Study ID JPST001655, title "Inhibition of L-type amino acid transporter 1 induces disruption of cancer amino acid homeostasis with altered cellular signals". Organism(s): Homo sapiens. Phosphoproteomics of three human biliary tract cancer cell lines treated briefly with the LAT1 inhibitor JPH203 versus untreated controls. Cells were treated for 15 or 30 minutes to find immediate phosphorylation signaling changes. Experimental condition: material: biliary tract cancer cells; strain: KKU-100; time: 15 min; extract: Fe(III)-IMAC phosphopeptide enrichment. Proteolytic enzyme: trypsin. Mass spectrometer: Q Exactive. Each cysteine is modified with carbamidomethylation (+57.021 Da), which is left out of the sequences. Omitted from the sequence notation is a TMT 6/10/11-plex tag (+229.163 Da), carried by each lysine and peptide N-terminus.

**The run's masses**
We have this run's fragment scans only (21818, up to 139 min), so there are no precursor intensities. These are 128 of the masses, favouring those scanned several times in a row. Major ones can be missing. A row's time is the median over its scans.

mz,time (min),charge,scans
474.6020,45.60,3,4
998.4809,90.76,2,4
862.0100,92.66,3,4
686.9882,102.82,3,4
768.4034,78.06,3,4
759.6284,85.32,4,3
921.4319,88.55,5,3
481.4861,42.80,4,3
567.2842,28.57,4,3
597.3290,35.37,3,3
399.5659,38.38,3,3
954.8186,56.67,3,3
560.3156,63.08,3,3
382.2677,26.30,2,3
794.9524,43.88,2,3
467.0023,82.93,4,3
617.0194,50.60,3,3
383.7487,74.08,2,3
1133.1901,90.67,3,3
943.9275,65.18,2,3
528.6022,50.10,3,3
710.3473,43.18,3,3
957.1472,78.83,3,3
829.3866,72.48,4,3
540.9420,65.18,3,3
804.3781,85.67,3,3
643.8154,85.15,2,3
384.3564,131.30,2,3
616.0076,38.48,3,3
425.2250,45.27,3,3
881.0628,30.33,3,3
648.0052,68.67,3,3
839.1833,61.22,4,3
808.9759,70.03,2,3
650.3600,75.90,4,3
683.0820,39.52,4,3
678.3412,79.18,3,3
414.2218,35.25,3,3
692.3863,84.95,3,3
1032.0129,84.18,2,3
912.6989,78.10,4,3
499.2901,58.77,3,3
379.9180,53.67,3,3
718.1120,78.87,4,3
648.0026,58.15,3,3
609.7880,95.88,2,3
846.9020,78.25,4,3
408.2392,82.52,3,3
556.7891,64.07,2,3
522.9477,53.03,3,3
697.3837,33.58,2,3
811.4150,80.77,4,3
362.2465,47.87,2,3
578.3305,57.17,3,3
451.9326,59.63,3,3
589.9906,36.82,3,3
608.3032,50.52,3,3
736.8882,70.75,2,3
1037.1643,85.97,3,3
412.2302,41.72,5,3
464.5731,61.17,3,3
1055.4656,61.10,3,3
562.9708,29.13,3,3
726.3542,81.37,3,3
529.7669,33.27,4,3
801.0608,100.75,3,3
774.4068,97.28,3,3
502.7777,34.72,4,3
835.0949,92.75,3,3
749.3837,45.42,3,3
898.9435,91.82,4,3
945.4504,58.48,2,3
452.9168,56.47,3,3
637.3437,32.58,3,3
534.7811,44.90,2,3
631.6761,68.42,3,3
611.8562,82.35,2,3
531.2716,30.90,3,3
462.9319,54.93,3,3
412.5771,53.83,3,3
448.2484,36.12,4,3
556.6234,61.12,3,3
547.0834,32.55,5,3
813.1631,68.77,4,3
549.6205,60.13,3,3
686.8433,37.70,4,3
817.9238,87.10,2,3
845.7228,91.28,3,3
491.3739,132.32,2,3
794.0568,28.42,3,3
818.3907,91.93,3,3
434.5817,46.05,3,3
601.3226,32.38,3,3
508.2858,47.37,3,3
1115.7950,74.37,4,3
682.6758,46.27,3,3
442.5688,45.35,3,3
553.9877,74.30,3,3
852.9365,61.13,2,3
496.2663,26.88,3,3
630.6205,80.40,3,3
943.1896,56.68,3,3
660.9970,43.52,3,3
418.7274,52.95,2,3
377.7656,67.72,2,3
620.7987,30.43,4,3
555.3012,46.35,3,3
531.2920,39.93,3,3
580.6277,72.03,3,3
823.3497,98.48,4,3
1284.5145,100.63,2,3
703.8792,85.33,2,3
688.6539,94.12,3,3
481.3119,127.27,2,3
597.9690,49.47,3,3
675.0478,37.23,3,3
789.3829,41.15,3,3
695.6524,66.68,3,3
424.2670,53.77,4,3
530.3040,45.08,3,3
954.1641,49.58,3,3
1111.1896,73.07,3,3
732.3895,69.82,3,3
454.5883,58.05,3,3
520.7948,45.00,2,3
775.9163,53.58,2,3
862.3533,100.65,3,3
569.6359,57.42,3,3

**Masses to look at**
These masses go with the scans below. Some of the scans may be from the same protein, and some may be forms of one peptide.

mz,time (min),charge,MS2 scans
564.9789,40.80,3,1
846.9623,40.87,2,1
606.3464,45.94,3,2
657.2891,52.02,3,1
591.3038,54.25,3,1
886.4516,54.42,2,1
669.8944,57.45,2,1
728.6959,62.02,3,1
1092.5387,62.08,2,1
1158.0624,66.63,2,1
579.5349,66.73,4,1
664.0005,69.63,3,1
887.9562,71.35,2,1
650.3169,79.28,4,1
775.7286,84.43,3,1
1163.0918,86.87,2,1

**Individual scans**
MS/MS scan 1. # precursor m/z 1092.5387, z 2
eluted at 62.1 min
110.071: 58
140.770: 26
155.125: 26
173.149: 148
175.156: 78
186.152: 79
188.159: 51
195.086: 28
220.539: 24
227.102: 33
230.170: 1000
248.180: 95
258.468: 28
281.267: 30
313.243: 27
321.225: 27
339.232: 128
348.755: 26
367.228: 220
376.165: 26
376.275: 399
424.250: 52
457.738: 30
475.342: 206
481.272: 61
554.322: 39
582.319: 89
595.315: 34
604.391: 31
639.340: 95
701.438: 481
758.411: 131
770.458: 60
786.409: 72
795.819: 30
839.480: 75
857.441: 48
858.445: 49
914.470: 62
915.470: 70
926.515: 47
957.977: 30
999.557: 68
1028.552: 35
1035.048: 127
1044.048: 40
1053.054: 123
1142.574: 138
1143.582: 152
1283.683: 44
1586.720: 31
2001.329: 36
Potential peptides:
- HGGTGFAGIDSSS(+79.97)PEVK (confidence 95%)
Identified fragments:
376.275: y1 +K
475.342: y2 +V
604.391: y3 +E
701.438: y4 +P
367.228: b1 +H
424.250: b2 +G
481.272: b3 +G
582.319: b4 +T
639.340: b5 +G
786.409: b6 +F
857.441: b7 +A
914.470: b8 +G
457.738: b8 2+
1142.574: b10 +ID
770.458: y5-H3PO4
339.232: a1
554.322: a4
758.411: a6
227.102: internal PE
110.071: Imm-H
230.170: intact tag
858.445: b7 isotope
915.470: b8 isotope
1143.582: b10 isotope

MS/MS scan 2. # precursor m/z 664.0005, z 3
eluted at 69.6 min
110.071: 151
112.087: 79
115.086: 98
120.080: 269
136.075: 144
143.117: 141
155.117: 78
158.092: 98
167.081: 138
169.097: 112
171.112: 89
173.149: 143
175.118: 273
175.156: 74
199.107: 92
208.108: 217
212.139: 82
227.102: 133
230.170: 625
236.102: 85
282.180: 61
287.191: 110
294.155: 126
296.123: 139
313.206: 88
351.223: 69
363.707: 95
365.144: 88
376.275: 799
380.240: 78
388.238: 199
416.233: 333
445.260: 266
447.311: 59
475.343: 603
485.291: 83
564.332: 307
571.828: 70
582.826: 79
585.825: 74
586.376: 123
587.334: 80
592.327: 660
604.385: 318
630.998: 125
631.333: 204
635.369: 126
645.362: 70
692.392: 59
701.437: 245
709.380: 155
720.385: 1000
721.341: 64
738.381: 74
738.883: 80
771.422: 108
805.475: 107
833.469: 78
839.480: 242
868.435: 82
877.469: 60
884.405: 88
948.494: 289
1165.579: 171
Against scan 1, this peptide measures about 194.08 Da lighter. Recurring here: that scan's y1, y2, y3 and y4. Shifted by that mass: that scan's b3 to 287.191 (b1 here), b4 to 388.238 (b2 here), b5 to 445.260 (b3 here), b6 to 592.327 (b4 here), b8 to 720.385 (b6 here).
Potential peptides:
- GTGFAGIDSSS(+79.97)PEVK (confidence 85%)
- GTGFAGIDSS(+79.97)SPEVK (confidence 5%)
- GTGFAGIDS(+79.97)SSPEVK (confidence 5%)
Identified fragments, assuming the first:
376.275: y1 +K
475.343: y2 +V
604.385: y3 +E
701.437: y4 +P
351.223: y4 2+
868.435: y5 +S(+79.97)
287.191: b1 +G
388.238: b2 +T
445.260: b3 +G
592.327: b4 +F
720.385: b6 +AG
833.469: b7 +I
948.494: b8 +D
586.376: y3-H2O
564.332: a4
692.392: a6
805.475: a7
143.117: internal GI-CO
171.112: internal GI
199.107: internal PE-CO
227.102: internal PE
120.080: Imm-F
230.170: intact tag

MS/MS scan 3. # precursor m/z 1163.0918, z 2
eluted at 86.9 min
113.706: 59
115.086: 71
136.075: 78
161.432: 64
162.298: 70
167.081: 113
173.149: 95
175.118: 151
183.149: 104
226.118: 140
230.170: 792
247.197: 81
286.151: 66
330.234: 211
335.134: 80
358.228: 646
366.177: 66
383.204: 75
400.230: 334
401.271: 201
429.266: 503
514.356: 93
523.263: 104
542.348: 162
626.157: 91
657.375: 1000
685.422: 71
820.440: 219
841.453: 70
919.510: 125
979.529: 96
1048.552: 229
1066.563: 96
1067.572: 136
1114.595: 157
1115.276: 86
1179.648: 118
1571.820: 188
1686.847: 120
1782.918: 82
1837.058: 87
Potential peptides:
- QALDYVELSPLTQAS(+79.97)PQR (confidence 70%)
- QALDYVELS(+79.97)PLTQASPQR (confidence 15%)
- QALDYVELSPLT(+79.97)QASPQR (confidence 10%)
Identified fragments, assuming the first:
175.118: y1 +R
400.230: y3 +PQ
358.228: b1 +Q
429.266: b2 +A
542.348: b3 +L
657.375: b4 +D
820.440: b5 +Y
919.510: b6 +V
1048.552: b7 +E
286.151: y2-NH3
383.204: y3-NH3
979.529: y9-H3PO4
1066.563: y10-H3PO4
1179.648: y11-H3PO4
330.234: a1
401.271: a2
514.356: a3
226.118: internal PQ
136.075: Imm-Y
230.170: intact tag

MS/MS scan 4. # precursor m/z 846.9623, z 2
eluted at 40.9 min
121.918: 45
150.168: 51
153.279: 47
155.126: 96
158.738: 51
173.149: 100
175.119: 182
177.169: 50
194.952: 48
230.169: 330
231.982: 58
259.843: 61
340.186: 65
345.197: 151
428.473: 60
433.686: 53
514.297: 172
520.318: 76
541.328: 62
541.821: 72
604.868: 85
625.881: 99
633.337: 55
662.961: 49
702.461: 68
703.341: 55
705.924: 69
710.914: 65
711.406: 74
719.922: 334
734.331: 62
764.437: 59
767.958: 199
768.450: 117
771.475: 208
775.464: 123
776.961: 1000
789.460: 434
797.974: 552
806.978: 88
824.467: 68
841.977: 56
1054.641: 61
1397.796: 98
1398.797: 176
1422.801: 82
Potential peptides:
- DKS(+79.97)PGRPLER (confidence 99%)
Identified fragments:
175.119: y1 +R
514.297: y4 +PLE
824.467: y7 +PGR
345.197: b1 +D
702.461: b2 +K
625.881: y9-H3PO4 2+
771.475: b3-H3PO4
541.328: b6-H3PO4 2+
710.914: b9-H3PO4 2+
797.974: precursor-H3PO4 2+
340.186: internal PLE
230.169: intact tag

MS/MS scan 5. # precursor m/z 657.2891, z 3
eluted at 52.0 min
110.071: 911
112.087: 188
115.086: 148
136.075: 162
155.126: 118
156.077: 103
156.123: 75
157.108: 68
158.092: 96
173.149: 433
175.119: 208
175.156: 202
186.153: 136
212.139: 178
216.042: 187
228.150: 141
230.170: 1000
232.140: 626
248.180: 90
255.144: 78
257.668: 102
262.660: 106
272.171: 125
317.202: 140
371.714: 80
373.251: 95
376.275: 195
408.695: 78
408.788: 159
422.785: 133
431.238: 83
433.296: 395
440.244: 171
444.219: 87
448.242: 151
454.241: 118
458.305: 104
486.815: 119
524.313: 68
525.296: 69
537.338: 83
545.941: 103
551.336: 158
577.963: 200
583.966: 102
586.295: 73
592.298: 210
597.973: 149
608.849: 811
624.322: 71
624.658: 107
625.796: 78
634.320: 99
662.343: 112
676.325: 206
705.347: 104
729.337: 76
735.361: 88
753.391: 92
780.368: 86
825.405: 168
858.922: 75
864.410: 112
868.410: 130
Potential peptides:
- S(+79.97)RS(+79.97)PMHYMYRPR (confidence 50%)
- SRS(+79.97)PMHY(+79.97)MYRPR (confidence 25%)
- S(+79.97)RSPMHY(+79.97)MYRPR (confidence 5%)
Identified fragments, assuming the first:
175.119: y1 +R
272.171: y2 +P
625.796: y9 2+
157.108: y1-H2O
158.092: y1-NH3
255.144: y2-NH3
705.347: y5-NH3
868.410: y6-NH3
228.150: b2-H3PO4 2+
110.071: Imm-H
112.087: Imm-R-NH3
136.075: Imm-Y
230.170: intact tag

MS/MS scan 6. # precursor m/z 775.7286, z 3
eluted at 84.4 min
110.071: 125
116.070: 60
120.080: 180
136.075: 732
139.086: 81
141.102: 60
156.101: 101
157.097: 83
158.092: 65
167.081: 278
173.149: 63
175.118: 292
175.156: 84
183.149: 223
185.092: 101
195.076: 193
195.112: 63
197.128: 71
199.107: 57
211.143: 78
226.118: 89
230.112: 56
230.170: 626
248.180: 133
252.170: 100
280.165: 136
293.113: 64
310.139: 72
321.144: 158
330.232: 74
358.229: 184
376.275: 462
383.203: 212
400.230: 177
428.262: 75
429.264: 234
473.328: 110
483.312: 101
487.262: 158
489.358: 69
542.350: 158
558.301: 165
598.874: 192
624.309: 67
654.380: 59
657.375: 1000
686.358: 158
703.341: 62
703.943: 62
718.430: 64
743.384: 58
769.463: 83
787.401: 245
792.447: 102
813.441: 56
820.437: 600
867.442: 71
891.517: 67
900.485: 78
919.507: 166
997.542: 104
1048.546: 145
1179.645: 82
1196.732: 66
Potential peptides:
- QALDYVELS(+79.97)PLTQASPQR (confidence 99%)
Identified fragments:
175.118: y1 +R
400.230: y3 +PQ
487.262: y4 +S
558.301: y5 +A
686.358: y6 +Q
787.401: y7 +T
900.485: y8 +L
997.542: y9 +P
358.229: b1 +Q
429.264: b2 +A
542.350: b3 +L
657.375: b4 +D
820.437: b5 +Y
919.507: b6 +V
1048.546: b7 +E
158.092: y1-NH3
383.203: y3-NH3
1179.645: y11-H3PO4
330.232: a1
792.447: a5
891.517: a6
157.097: internal SP-CO
167.081: internal SP-H2O
183.149: internal PL-CO
185.092: internal SP
211.143: internal PL
226.118: internal PQ
230.112: internal TQ
136.075: Imm-Y
230.170: intact tag

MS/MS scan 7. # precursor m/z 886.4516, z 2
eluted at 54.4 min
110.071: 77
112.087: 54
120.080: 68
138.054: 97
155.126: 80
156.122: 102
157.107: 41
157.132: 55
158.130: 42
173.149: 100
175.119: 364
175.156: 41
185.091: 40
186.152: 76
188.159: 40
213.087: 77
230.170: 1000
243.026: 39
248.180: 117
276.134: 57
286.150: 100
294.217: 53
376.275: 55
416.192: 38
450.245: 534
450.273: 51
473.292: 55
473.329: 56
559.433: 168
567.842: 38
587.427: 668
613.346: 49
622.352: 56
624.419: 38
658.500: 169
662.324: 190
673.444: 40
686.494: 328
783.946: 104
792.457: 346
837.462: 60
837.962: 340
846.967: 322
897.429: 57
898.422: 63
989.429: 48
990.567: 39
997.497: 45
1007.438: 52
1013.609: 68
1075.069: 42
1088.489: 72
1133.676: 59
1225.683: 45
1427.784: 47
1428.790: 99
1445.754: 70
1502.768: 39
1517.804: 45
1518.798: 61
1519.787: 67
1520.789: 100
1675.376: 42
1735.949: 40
Potential peptides:
- KVPCS(+79.97)PDFQR (confidence 99%)
Identified fragments:
175.119: y1 +R
450.245: y3 +FQ
662.324: y5 +PD
587.427: b1 +K
686.494: b2 +V
157.107: y1-H2O
286.150: y2-NH3
559.433: a1
658.500: a2
837.462: precursor-H3PO4 2+
112.087: Imm-R-NH3
120.080: Imm-F
230.170: intact tag

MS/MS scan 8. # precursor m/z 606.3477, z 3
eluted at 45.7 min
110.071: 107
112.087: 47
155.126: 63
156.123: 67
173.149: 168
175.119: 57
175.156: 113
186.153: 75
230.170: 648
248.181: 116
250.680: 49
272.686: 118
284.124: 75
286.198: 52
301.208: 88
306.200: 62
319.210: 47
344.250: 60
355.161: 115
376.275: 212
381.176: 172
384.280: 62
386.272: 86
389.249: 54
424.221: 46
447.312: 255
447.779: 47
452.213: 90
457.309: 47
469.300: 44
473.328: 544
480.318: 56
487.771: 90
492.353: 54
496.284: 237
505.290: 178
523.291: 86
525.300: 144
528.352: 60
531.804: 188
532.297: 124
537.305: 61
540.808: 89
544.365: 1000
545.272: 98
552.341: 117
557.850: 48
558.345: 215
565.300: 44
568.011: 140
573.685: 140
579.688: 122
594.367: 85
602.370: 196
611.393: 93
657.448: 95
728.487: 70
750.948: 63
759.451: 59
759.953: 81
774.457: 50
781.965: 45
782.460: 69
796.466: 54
Potential peptides:
- CSVLEARDLAPK (confidence 45%)
Identified fragments:
376.275: y1 +K
473.328: y2 +P
544.365: y3 +A
272.686: y3 2+
657.448: y4 +L
523.291: b7 2+
112.087: Imm-R-NH3
230.170: intact tag

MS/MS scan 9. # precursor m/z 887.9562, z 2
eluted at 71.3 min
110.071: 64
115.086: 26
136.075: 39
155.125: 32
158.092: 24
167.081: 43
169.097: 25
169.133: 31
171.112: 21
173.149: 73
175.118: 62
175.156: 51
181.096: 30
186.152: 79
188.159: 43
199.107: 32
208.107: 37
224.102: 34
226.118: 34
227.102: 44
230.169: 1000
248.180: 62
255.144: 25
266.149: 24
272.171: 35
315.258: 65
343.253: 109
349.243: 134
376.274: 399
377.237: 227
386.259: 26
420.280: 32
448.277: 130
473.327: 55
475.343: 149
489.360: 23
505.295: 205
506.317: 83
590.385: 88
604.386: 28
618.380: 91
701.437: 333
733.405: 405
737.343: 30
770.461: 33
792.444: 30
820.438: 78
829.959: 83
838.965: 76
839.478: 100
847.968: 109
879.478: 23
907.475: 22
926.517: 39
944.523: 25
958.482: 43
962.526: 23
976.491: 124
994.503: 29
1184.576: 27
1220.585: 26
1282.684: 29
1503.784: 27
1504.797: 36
Compared with scan 2, this peptide measures about 215.08 Da lighter. Recurring here: scan 2's y1, y2, y3 and y4. Shifted by that mass: that scan's b4 to 377.237 (b1 here), b6 to 505.295 (b3 here), b7 to 618.380 (b4 here), b8 to 733.405 (b5 here).
Potential peptides:
- FAGIDSSS(+79.97)PEVK (confidence 98%)
Identified fragments:
376.274: y1 +K
475.343: y2 +V
604.386: y3 +E
701.437: y4 +P
377.237: b1 +F
448.277: b2 +A
505.295: b3 +G
618.380: b4 +I
733.405: b5 +D
820.438: b6 +S
907.475: b7 +S
770.461: y5-H3PO4
944.523: y7-H3PO4
976.491: b8-H3PO4
349.243: a1
420.280: a2
590.385: a4
792.444: a6
879.478: a7
838.965: precursor-H3PO4 2+
171.112: internal GI
199.107: internal PE-CO
227.102: internal PE
230.169: intact tag

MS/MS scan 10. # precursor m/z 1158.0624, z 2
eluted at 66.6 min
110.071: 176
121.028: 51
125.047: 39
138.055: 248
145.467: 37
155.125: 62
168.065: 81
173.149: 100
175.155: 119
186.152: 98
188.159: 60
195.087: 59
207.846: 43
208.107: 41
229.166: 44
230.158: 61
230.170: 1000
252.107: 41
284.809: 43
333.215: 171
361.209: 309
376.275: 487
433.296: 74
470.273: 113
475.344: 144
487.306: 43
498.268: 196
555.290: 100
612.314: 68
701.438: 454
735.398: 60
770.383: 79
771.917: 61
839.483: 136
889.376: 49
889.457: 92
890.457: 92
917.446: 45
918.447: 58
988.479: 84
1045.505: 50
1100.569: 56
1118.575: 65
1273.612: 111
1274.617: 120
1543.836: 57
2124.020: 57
Compared with scan 1, this peptide measures about 131.05 Da heavier. Shared peaks include scan 1's y1, y2 and y4. Moved by the same mass: scan 1's b1 to 498.268 (b2 here), b2 to 555.290 (b3 here), b3 to 612.314 (b4 here), b5 to 770.383 (b6 here), b6 to 917.446 (b7 here).
Potential peptides:
- MHGGTGFAGIDSSS(+79.97)PEVK (confidence 70%)
- MHGGTGFAGIDS(+79.97)SSPEVK (confidence 15%)
- MHGGTGFAGIDSS(+79.97)SPEVK (confidence 10%)
Identified fragments, assuming the first:
376.275: y1 +K
475.344: y2 +V
701.438: y4 +PE
361.209: b1 +M
498.268: b2 +H
555.290: b3 +G
612.314: b4 +G
770.383: b6 +TG
917.446: b7 +F
988.479: b8 +A
1045.505: b9 +G
1273.612: b11 +ID
333.215: a1
470.273: a2
889.457: a7
195.087: internal HG
252.107: internal HGG
110.071: Imm-H
230.170: intact tag
890.457: a7 isotope
1274.617: b11 isotope

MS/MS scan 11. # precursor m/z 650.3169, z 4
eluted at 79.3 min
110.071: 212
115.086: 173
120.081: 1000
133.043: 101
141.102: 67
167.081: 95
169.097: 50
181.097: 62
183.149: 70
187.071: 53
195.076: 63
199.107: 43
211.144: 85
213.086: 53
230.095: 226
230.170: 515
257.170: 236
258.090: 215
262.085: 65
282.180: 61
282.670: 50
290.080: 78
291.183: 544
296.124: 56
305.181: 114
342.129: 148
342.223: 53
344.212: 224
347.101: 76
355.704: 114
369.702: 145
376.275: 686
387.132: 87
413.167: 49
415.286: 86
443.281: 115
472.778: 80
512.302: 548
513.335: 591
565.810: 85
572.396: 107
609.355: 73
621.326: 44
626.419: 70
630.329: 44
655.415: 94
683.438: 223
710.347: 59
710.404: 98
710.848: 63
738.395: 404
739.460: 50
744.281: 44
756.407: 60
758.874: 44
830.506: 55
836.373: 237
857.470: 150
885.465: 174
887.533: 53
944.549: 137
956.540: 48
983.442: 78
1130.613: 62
Potential peptides:
- NVS(+79.97)PEFVPCEGEGGFGLHK (confidence 99%)
Identified fragments:
376.275: y1 +K
513.335: y2 +H
257.170: y2 2+
626.419: y3 +L
683.438: y4 +G
342.223: y4 2+
830.506: y5 +F
887.533: y6 +G
944.549: y7 +G
472.778: y7 2+
1130.613: y9 +GE
565.810: y9 2+
630.329: y10 2+ +E
710.347: y11 2+ +C
758.874: y12 2+ +P
344.212: b1 +N
443.281: b2 +V
836.373: b5 +S(+79.97)PE
983.442: b6 +F
621.326: y10-H2O 2+
512.302: b3-H3PO4
609.355: b4-H3PO4
738.395: b5-H3PO4
885.465: b6-H3PO4
415.286: a2
187.071: internal EG
230.095: internal PC-CO
258.090: internal PC
262.085: internal CE-CO
290.080: internal CE
347.101: internal CEG
387.132: internal PCE
110.071: Imm-H
120.081: Imm-F
133.043: Imm-C(cam)
230.170: intact tag
710.848: y11 2+ isotope

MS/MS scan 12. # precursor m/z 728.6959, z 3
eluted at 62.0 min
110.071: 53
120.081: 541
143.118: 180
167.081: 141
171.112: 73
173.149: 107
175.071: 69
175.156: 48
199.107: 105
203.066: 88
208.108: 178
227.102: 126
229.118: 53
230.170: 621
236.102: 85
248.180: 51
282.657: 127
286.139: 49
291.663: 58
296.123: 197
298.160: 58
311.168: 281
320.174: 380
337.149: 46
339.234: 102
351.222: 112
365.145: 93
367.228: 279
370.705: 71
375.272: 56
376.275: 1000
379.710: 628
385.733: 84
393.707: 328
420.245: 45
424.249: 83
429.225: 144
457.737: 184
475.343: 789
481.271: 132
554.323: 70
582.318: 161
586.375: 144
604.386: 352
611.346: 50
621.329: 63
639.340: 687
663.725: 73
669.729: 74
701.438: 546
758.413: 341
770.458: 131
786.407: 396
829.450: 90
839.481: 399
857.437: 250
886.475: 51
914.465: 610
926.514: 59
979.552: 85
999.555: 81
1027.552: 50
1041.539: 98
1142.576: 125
The same neutral mass as scan 1, in a different charge state and at about the same time. Shared peaks include scan 1's b7, b8, b8 2+, b10, y1, y2, y3 and y4.
Potential peptides:
- HGGTGFAGIDSSS(+79.97)PEVK (confidence 95%)
Identified fragments:
376.275: y1 +K
475.343: y2 +V
604.386: y3 +E
701.438: y4 +P
351.222: y4 2+
367.228: b1 +H
424.249: b2 +G
481.271: b3 +G
582.318: b4 +T
291.663: b4 2+
639.340: b5 +G
320.174: b5 2+
786.407: b6 +F
393.707: b6 2+
857.437: b7 +A
429.225: b7 2+
914.465: b8 +G
457.737: b8 2+
1027.552: b9 +I
1142.576: b10 +D
586.375: y3-H2O
770.458: y5-H3PO4
385.733: y5-H3PO4 2+
282.657: b4-H2O 2+
621.329: b5-H2O
311.168: b5-H2O 2+
339.234: a1
554.323: a4
611.346: a5
758.413: a6
829.450: a7
886.475: a8
999.555: a9
143.118: internal GI-CO
171.112: internal GI
175.071: internal SS
199.107: internal PE-CO
203.066: internal DS
227.102: internal PE
229.118: internal ID
286.139: internal GID
110.071: Imm-H
120.081: Imm-F
230.170: intact tag

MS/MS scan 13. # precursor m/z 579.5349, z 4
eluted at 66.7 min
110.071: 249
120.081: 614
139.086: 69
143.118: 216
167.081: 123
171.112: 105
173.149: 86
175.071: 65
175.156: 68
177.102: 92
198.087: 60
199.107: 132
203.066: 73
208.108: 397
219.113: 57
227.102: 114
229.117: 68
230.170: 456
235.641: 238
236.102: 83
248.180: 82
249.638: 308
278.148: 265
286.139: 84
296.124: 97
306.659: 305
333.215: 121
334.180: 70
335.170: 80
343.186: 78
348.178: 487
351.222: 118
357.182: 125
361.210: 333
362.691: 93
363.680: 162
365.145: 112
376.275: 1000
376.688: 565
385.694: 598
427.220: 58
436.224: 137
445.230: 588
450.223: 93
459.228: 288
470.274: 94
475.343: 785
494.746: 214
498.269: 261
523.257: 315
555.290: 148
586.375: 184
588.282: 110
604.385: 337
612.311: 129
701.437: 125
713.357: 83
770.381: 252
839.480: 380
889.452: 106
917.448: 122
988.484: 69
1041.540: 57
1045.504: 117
Against scan 12, this peptide measures about 131.04 Da heavier. Recurring here: scan 12's y1, y2, y3, y4 and y4 2+. Moved by the same mass, divided by the ion's charge: that scan's b1 to 498.269 (b2 here), b2 to 555.290 (b3 here), b3 to 612.311 (b4 here), b4 to 713.357 (b5 here), b4 2+ to 357.182 (b5 2+ here).
Potential peptides:
- MHGGTGFAGIDSSS(+79.97)PEVK (confidence 60%)
- MHGGTGFAGIDS(+79.97)SSPEVK (confidence 20%)
- MHGGTGFAGIDSS(+79.97)SPEVK (confidence 15%)
Identified fragments, assuming the first:
376.275: y1 +K
475.343: y2 +V
604.385: y3 +E
701.437: y4 +P
351.222: y4 2+
361.210: b1 +M
498.269: b2 +H
249.638: b2 2+
555.290: b3 +G
278.148: b3 2+
612.311: b4 +G
306.659: b4 2+
713.357: b5 +T
357.182: b5 2+
770.381: b6 +G
385.694: b6 2+
917.448: b7 +F
459.228: b7 2+
988.484: b8 +A
494.746: b8 2+
1045.504: b9 +G
523.257: b9 2+
586.375: y3-H2O
348.178: b5-H2O 2+
376.688: b6-H2O 2+
450.223: b7-H2O 2+
333.215: a1
470.274: a2
889.452: a7
143.118: internal GI-CO
171.112: internal GI
175.071: internal SS
199.107: internal PE-CO
203.066: internal DS
219.113: internal FA
227.102: internal PE
229.117: internal ID
286.139: internal GID
110.071: Imm-H
120.081: Imm-F
230.170: intact tag

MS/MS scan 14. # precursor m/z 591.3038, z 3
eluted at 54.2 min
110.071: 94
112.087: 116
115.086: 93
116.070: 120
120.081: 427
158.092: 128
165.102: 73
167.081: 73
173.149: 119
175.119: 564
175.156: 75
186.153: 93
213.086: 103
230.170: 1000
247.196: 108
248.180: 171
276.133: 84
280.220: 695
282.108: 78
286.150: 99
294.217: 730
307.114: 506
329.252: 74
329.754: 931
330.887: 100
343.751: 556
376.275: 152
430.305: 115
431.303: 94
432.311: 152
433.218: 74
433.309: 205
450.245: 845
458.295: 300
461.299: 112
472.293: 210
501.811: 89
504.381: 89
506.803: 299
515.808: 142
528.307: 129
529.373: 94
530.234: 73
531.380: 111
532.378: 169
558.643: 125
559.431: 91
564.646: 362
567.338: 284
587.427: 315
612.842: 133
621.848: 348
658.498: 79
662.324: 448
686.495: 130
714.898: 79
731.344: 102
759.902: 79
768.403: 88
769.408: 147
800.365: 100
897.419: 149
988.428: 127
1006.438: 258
Same neutral mass as scan 7, at another charge and at about the same time. Shared peaks include that scan's b1, b2, y1, y3 and y5.
Potential peptides:
- KVPCS(+79.97)PDFQR (confidence 99%)
Identified fragments:
175.119: y1 +R
450.245: y3 +FQ
662.324: y5 +PD
587.427: b1 +K
294.217: b1 2+
686.495: b2 +V
343.751: b2 2+
472.293: b4 2+ +PC
158.092: y1-NH3
286.150: y2-NH3
433.218: y3-NH3
731.344: y6-H3PO4
988.428: y8-H3PO4
506.803: b5-H3PO4 2+
612.842: b7-H3PO4 2+
559.431: a1
658.498: a2
558.643: precursor-H3PO4 3+
112.087: Imm-R-NH3
120.081: Imm-F
230.170: intact tag

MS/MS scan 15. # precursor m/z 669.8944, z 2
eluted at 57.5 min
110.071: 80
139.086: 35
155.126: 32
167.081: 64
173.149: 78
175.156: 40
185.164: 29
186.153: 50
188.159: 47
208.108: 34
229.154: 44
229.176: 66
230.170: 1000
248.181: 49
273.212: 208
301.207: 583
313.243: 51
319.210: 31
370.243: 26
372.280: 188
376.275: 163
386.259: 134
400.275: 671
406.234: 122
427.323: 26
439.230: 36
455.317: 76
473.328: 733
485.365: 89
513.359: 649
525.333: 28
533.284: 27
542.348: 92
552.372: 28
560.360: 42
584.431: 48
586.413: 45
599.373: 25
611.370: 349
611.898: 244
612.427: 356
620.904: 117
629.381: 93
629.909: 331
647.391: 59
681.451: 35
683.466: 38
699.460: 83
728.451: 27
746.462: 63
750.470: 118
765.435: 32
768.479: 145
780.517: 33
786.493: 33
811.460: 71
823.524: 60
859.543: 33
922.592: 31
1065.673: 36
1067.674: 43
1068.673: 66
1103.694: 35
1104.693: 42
Potential peptides:
- AVIVSS(+79.97)PK (confidence 95%)
Identified fragments:
376.275: y1 +K
473.328: y2 +P
301.207: b1 +A
400.275: b2 +V
513.359: b3 +I
612.427: b4 +V
699.460: b5 +S
455.317: y2-H2O
542.348: y3-H3PO4
629.381: y4-H3PO4
728.451: y5-H3PO4
681.451: b5-H2O
768.479: b6-H3PO4
273.212: a1
372.280: a2
485.365: a3
584.431: a4
620.904: precursor-H3PO4 2+
230.170: intact tag

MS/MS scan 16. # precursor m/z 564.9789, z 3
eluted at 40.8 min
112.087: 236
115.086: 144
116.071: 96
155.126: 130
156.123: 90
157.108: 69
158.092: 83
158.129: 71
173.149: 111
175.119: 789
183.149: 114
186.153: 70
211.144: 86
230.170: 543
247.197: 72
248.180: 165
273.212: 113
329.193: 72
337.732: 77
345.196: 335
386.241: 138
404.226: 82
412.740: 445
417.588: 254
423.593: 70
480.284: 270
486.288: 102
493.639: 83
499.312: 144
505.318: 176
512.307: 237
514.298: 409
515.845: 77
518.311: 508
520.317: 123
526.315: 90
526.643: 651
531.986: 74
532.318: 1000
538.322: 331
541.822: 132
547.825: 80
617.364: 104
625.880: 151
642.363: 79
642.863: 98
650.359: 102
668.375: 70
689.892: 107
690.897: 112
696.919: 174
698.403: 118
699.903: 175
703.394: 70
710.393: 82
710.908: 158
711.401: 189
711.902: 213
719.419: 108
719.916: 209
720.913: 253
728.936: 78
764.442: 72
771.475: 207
The same neutral mass as scan 4, at another charge and at about the same time. Shared peaks include scan 4's b1, y1 and y4.
Potential peptides:
- DKS(+79.97)PGRPLER (confidence 90%)
Identified fragments:
175.119: y1 +R
514.298: y4 +PLE
412.740: y7 2+ +PGR
345.196: b1 +D
157.108: y1-H2O
158.092: y1-NH3
710.393: y6-NH3
404.226: y7-NH3 2+
625.880: y9-H3PO4 2+
771.475: b3-H3PO4
386.241: b3-H3PO4 2+
710.908: b9-H3PO4 2+
532.318: precursor-H3PO4 3+
650.359: internal PGRPLE
112.087: Imm-R-NH3
230.170: intact tag

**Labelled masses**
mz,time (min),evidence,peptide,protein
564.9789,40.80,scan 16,DKS(+79.97)PGRPLER,CIT (or a close relative)
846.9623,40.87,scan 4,DKS(+79.97)PGRPLER,CIT (or a close relative)
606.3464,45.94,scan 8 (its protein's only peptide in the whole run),CSVLEARDLAPK (only a guess),"RASA4 (or a close relative), if the peptide is right (rests on one peptide)"
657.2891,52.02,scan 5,S(+79.97)RS(+79.97)PMHYMYRPR (site uncertain),ZNF638
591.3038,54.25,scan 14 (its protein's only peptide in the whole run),KVPCS(+79.97)PDFQR,CRYBG3 (rests on one peptide)
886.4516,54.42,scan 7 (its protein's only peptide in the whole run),KVPCS(+79.97)PDFQR,CRYBG3 (rests on one peptide)
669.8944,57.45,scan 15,AVIVSS(+79.97)PK,ZNF638
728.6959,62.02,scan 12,HGGTGFAGIDSSS(+79.97)PEVK,PCBP1
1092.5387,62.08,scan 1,HGGTGFAGIDSSS(+79.97)PEVK,PCBP1
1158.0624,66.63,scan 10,MHGGTGFAGIDSSS(+79.97)PEVK (site uncertain),PCBP1
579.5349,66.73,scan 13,MHGGTGFAGIDSSS(+79.97)PEVK (site uncertain),PCBP1
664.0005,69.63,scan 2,GTGFAGIDSSS(+79.97)PEVK (site uncertain),PCBP1
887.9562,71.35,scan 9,FAGIDSSS(+79.97)PEVK,PCBP1
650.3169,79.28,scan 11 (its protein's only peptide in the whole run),NVS(+79.97)PEFVPCEGEGGFGLHK,CEP152 (rests on one peptide)
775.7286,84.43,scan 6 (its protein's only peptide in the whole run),QALDYVELS(+79.97)PLTQASPQR,TRIOBP (rests on one peptide)
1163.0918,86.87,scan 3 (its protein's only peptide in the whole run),QALDYVELSPLTQAS(+79.97)PQR (site uncertain),TRIOBP (rests on one peptide)

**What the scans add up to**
- Scans 1, 2, 9, 10, 12 and 13: 4 peptides of Poly(rC)-binding protein 1 (PCBP1, Q15365). These scans cover residues 251-268 of its 356 residues.
- Scans 5 and 15: 2 peptides of Zinc finger protein 638 (ZNF638, Q14966). These scans cover residues 508-519 and 1396-1403 of its 1978 residues.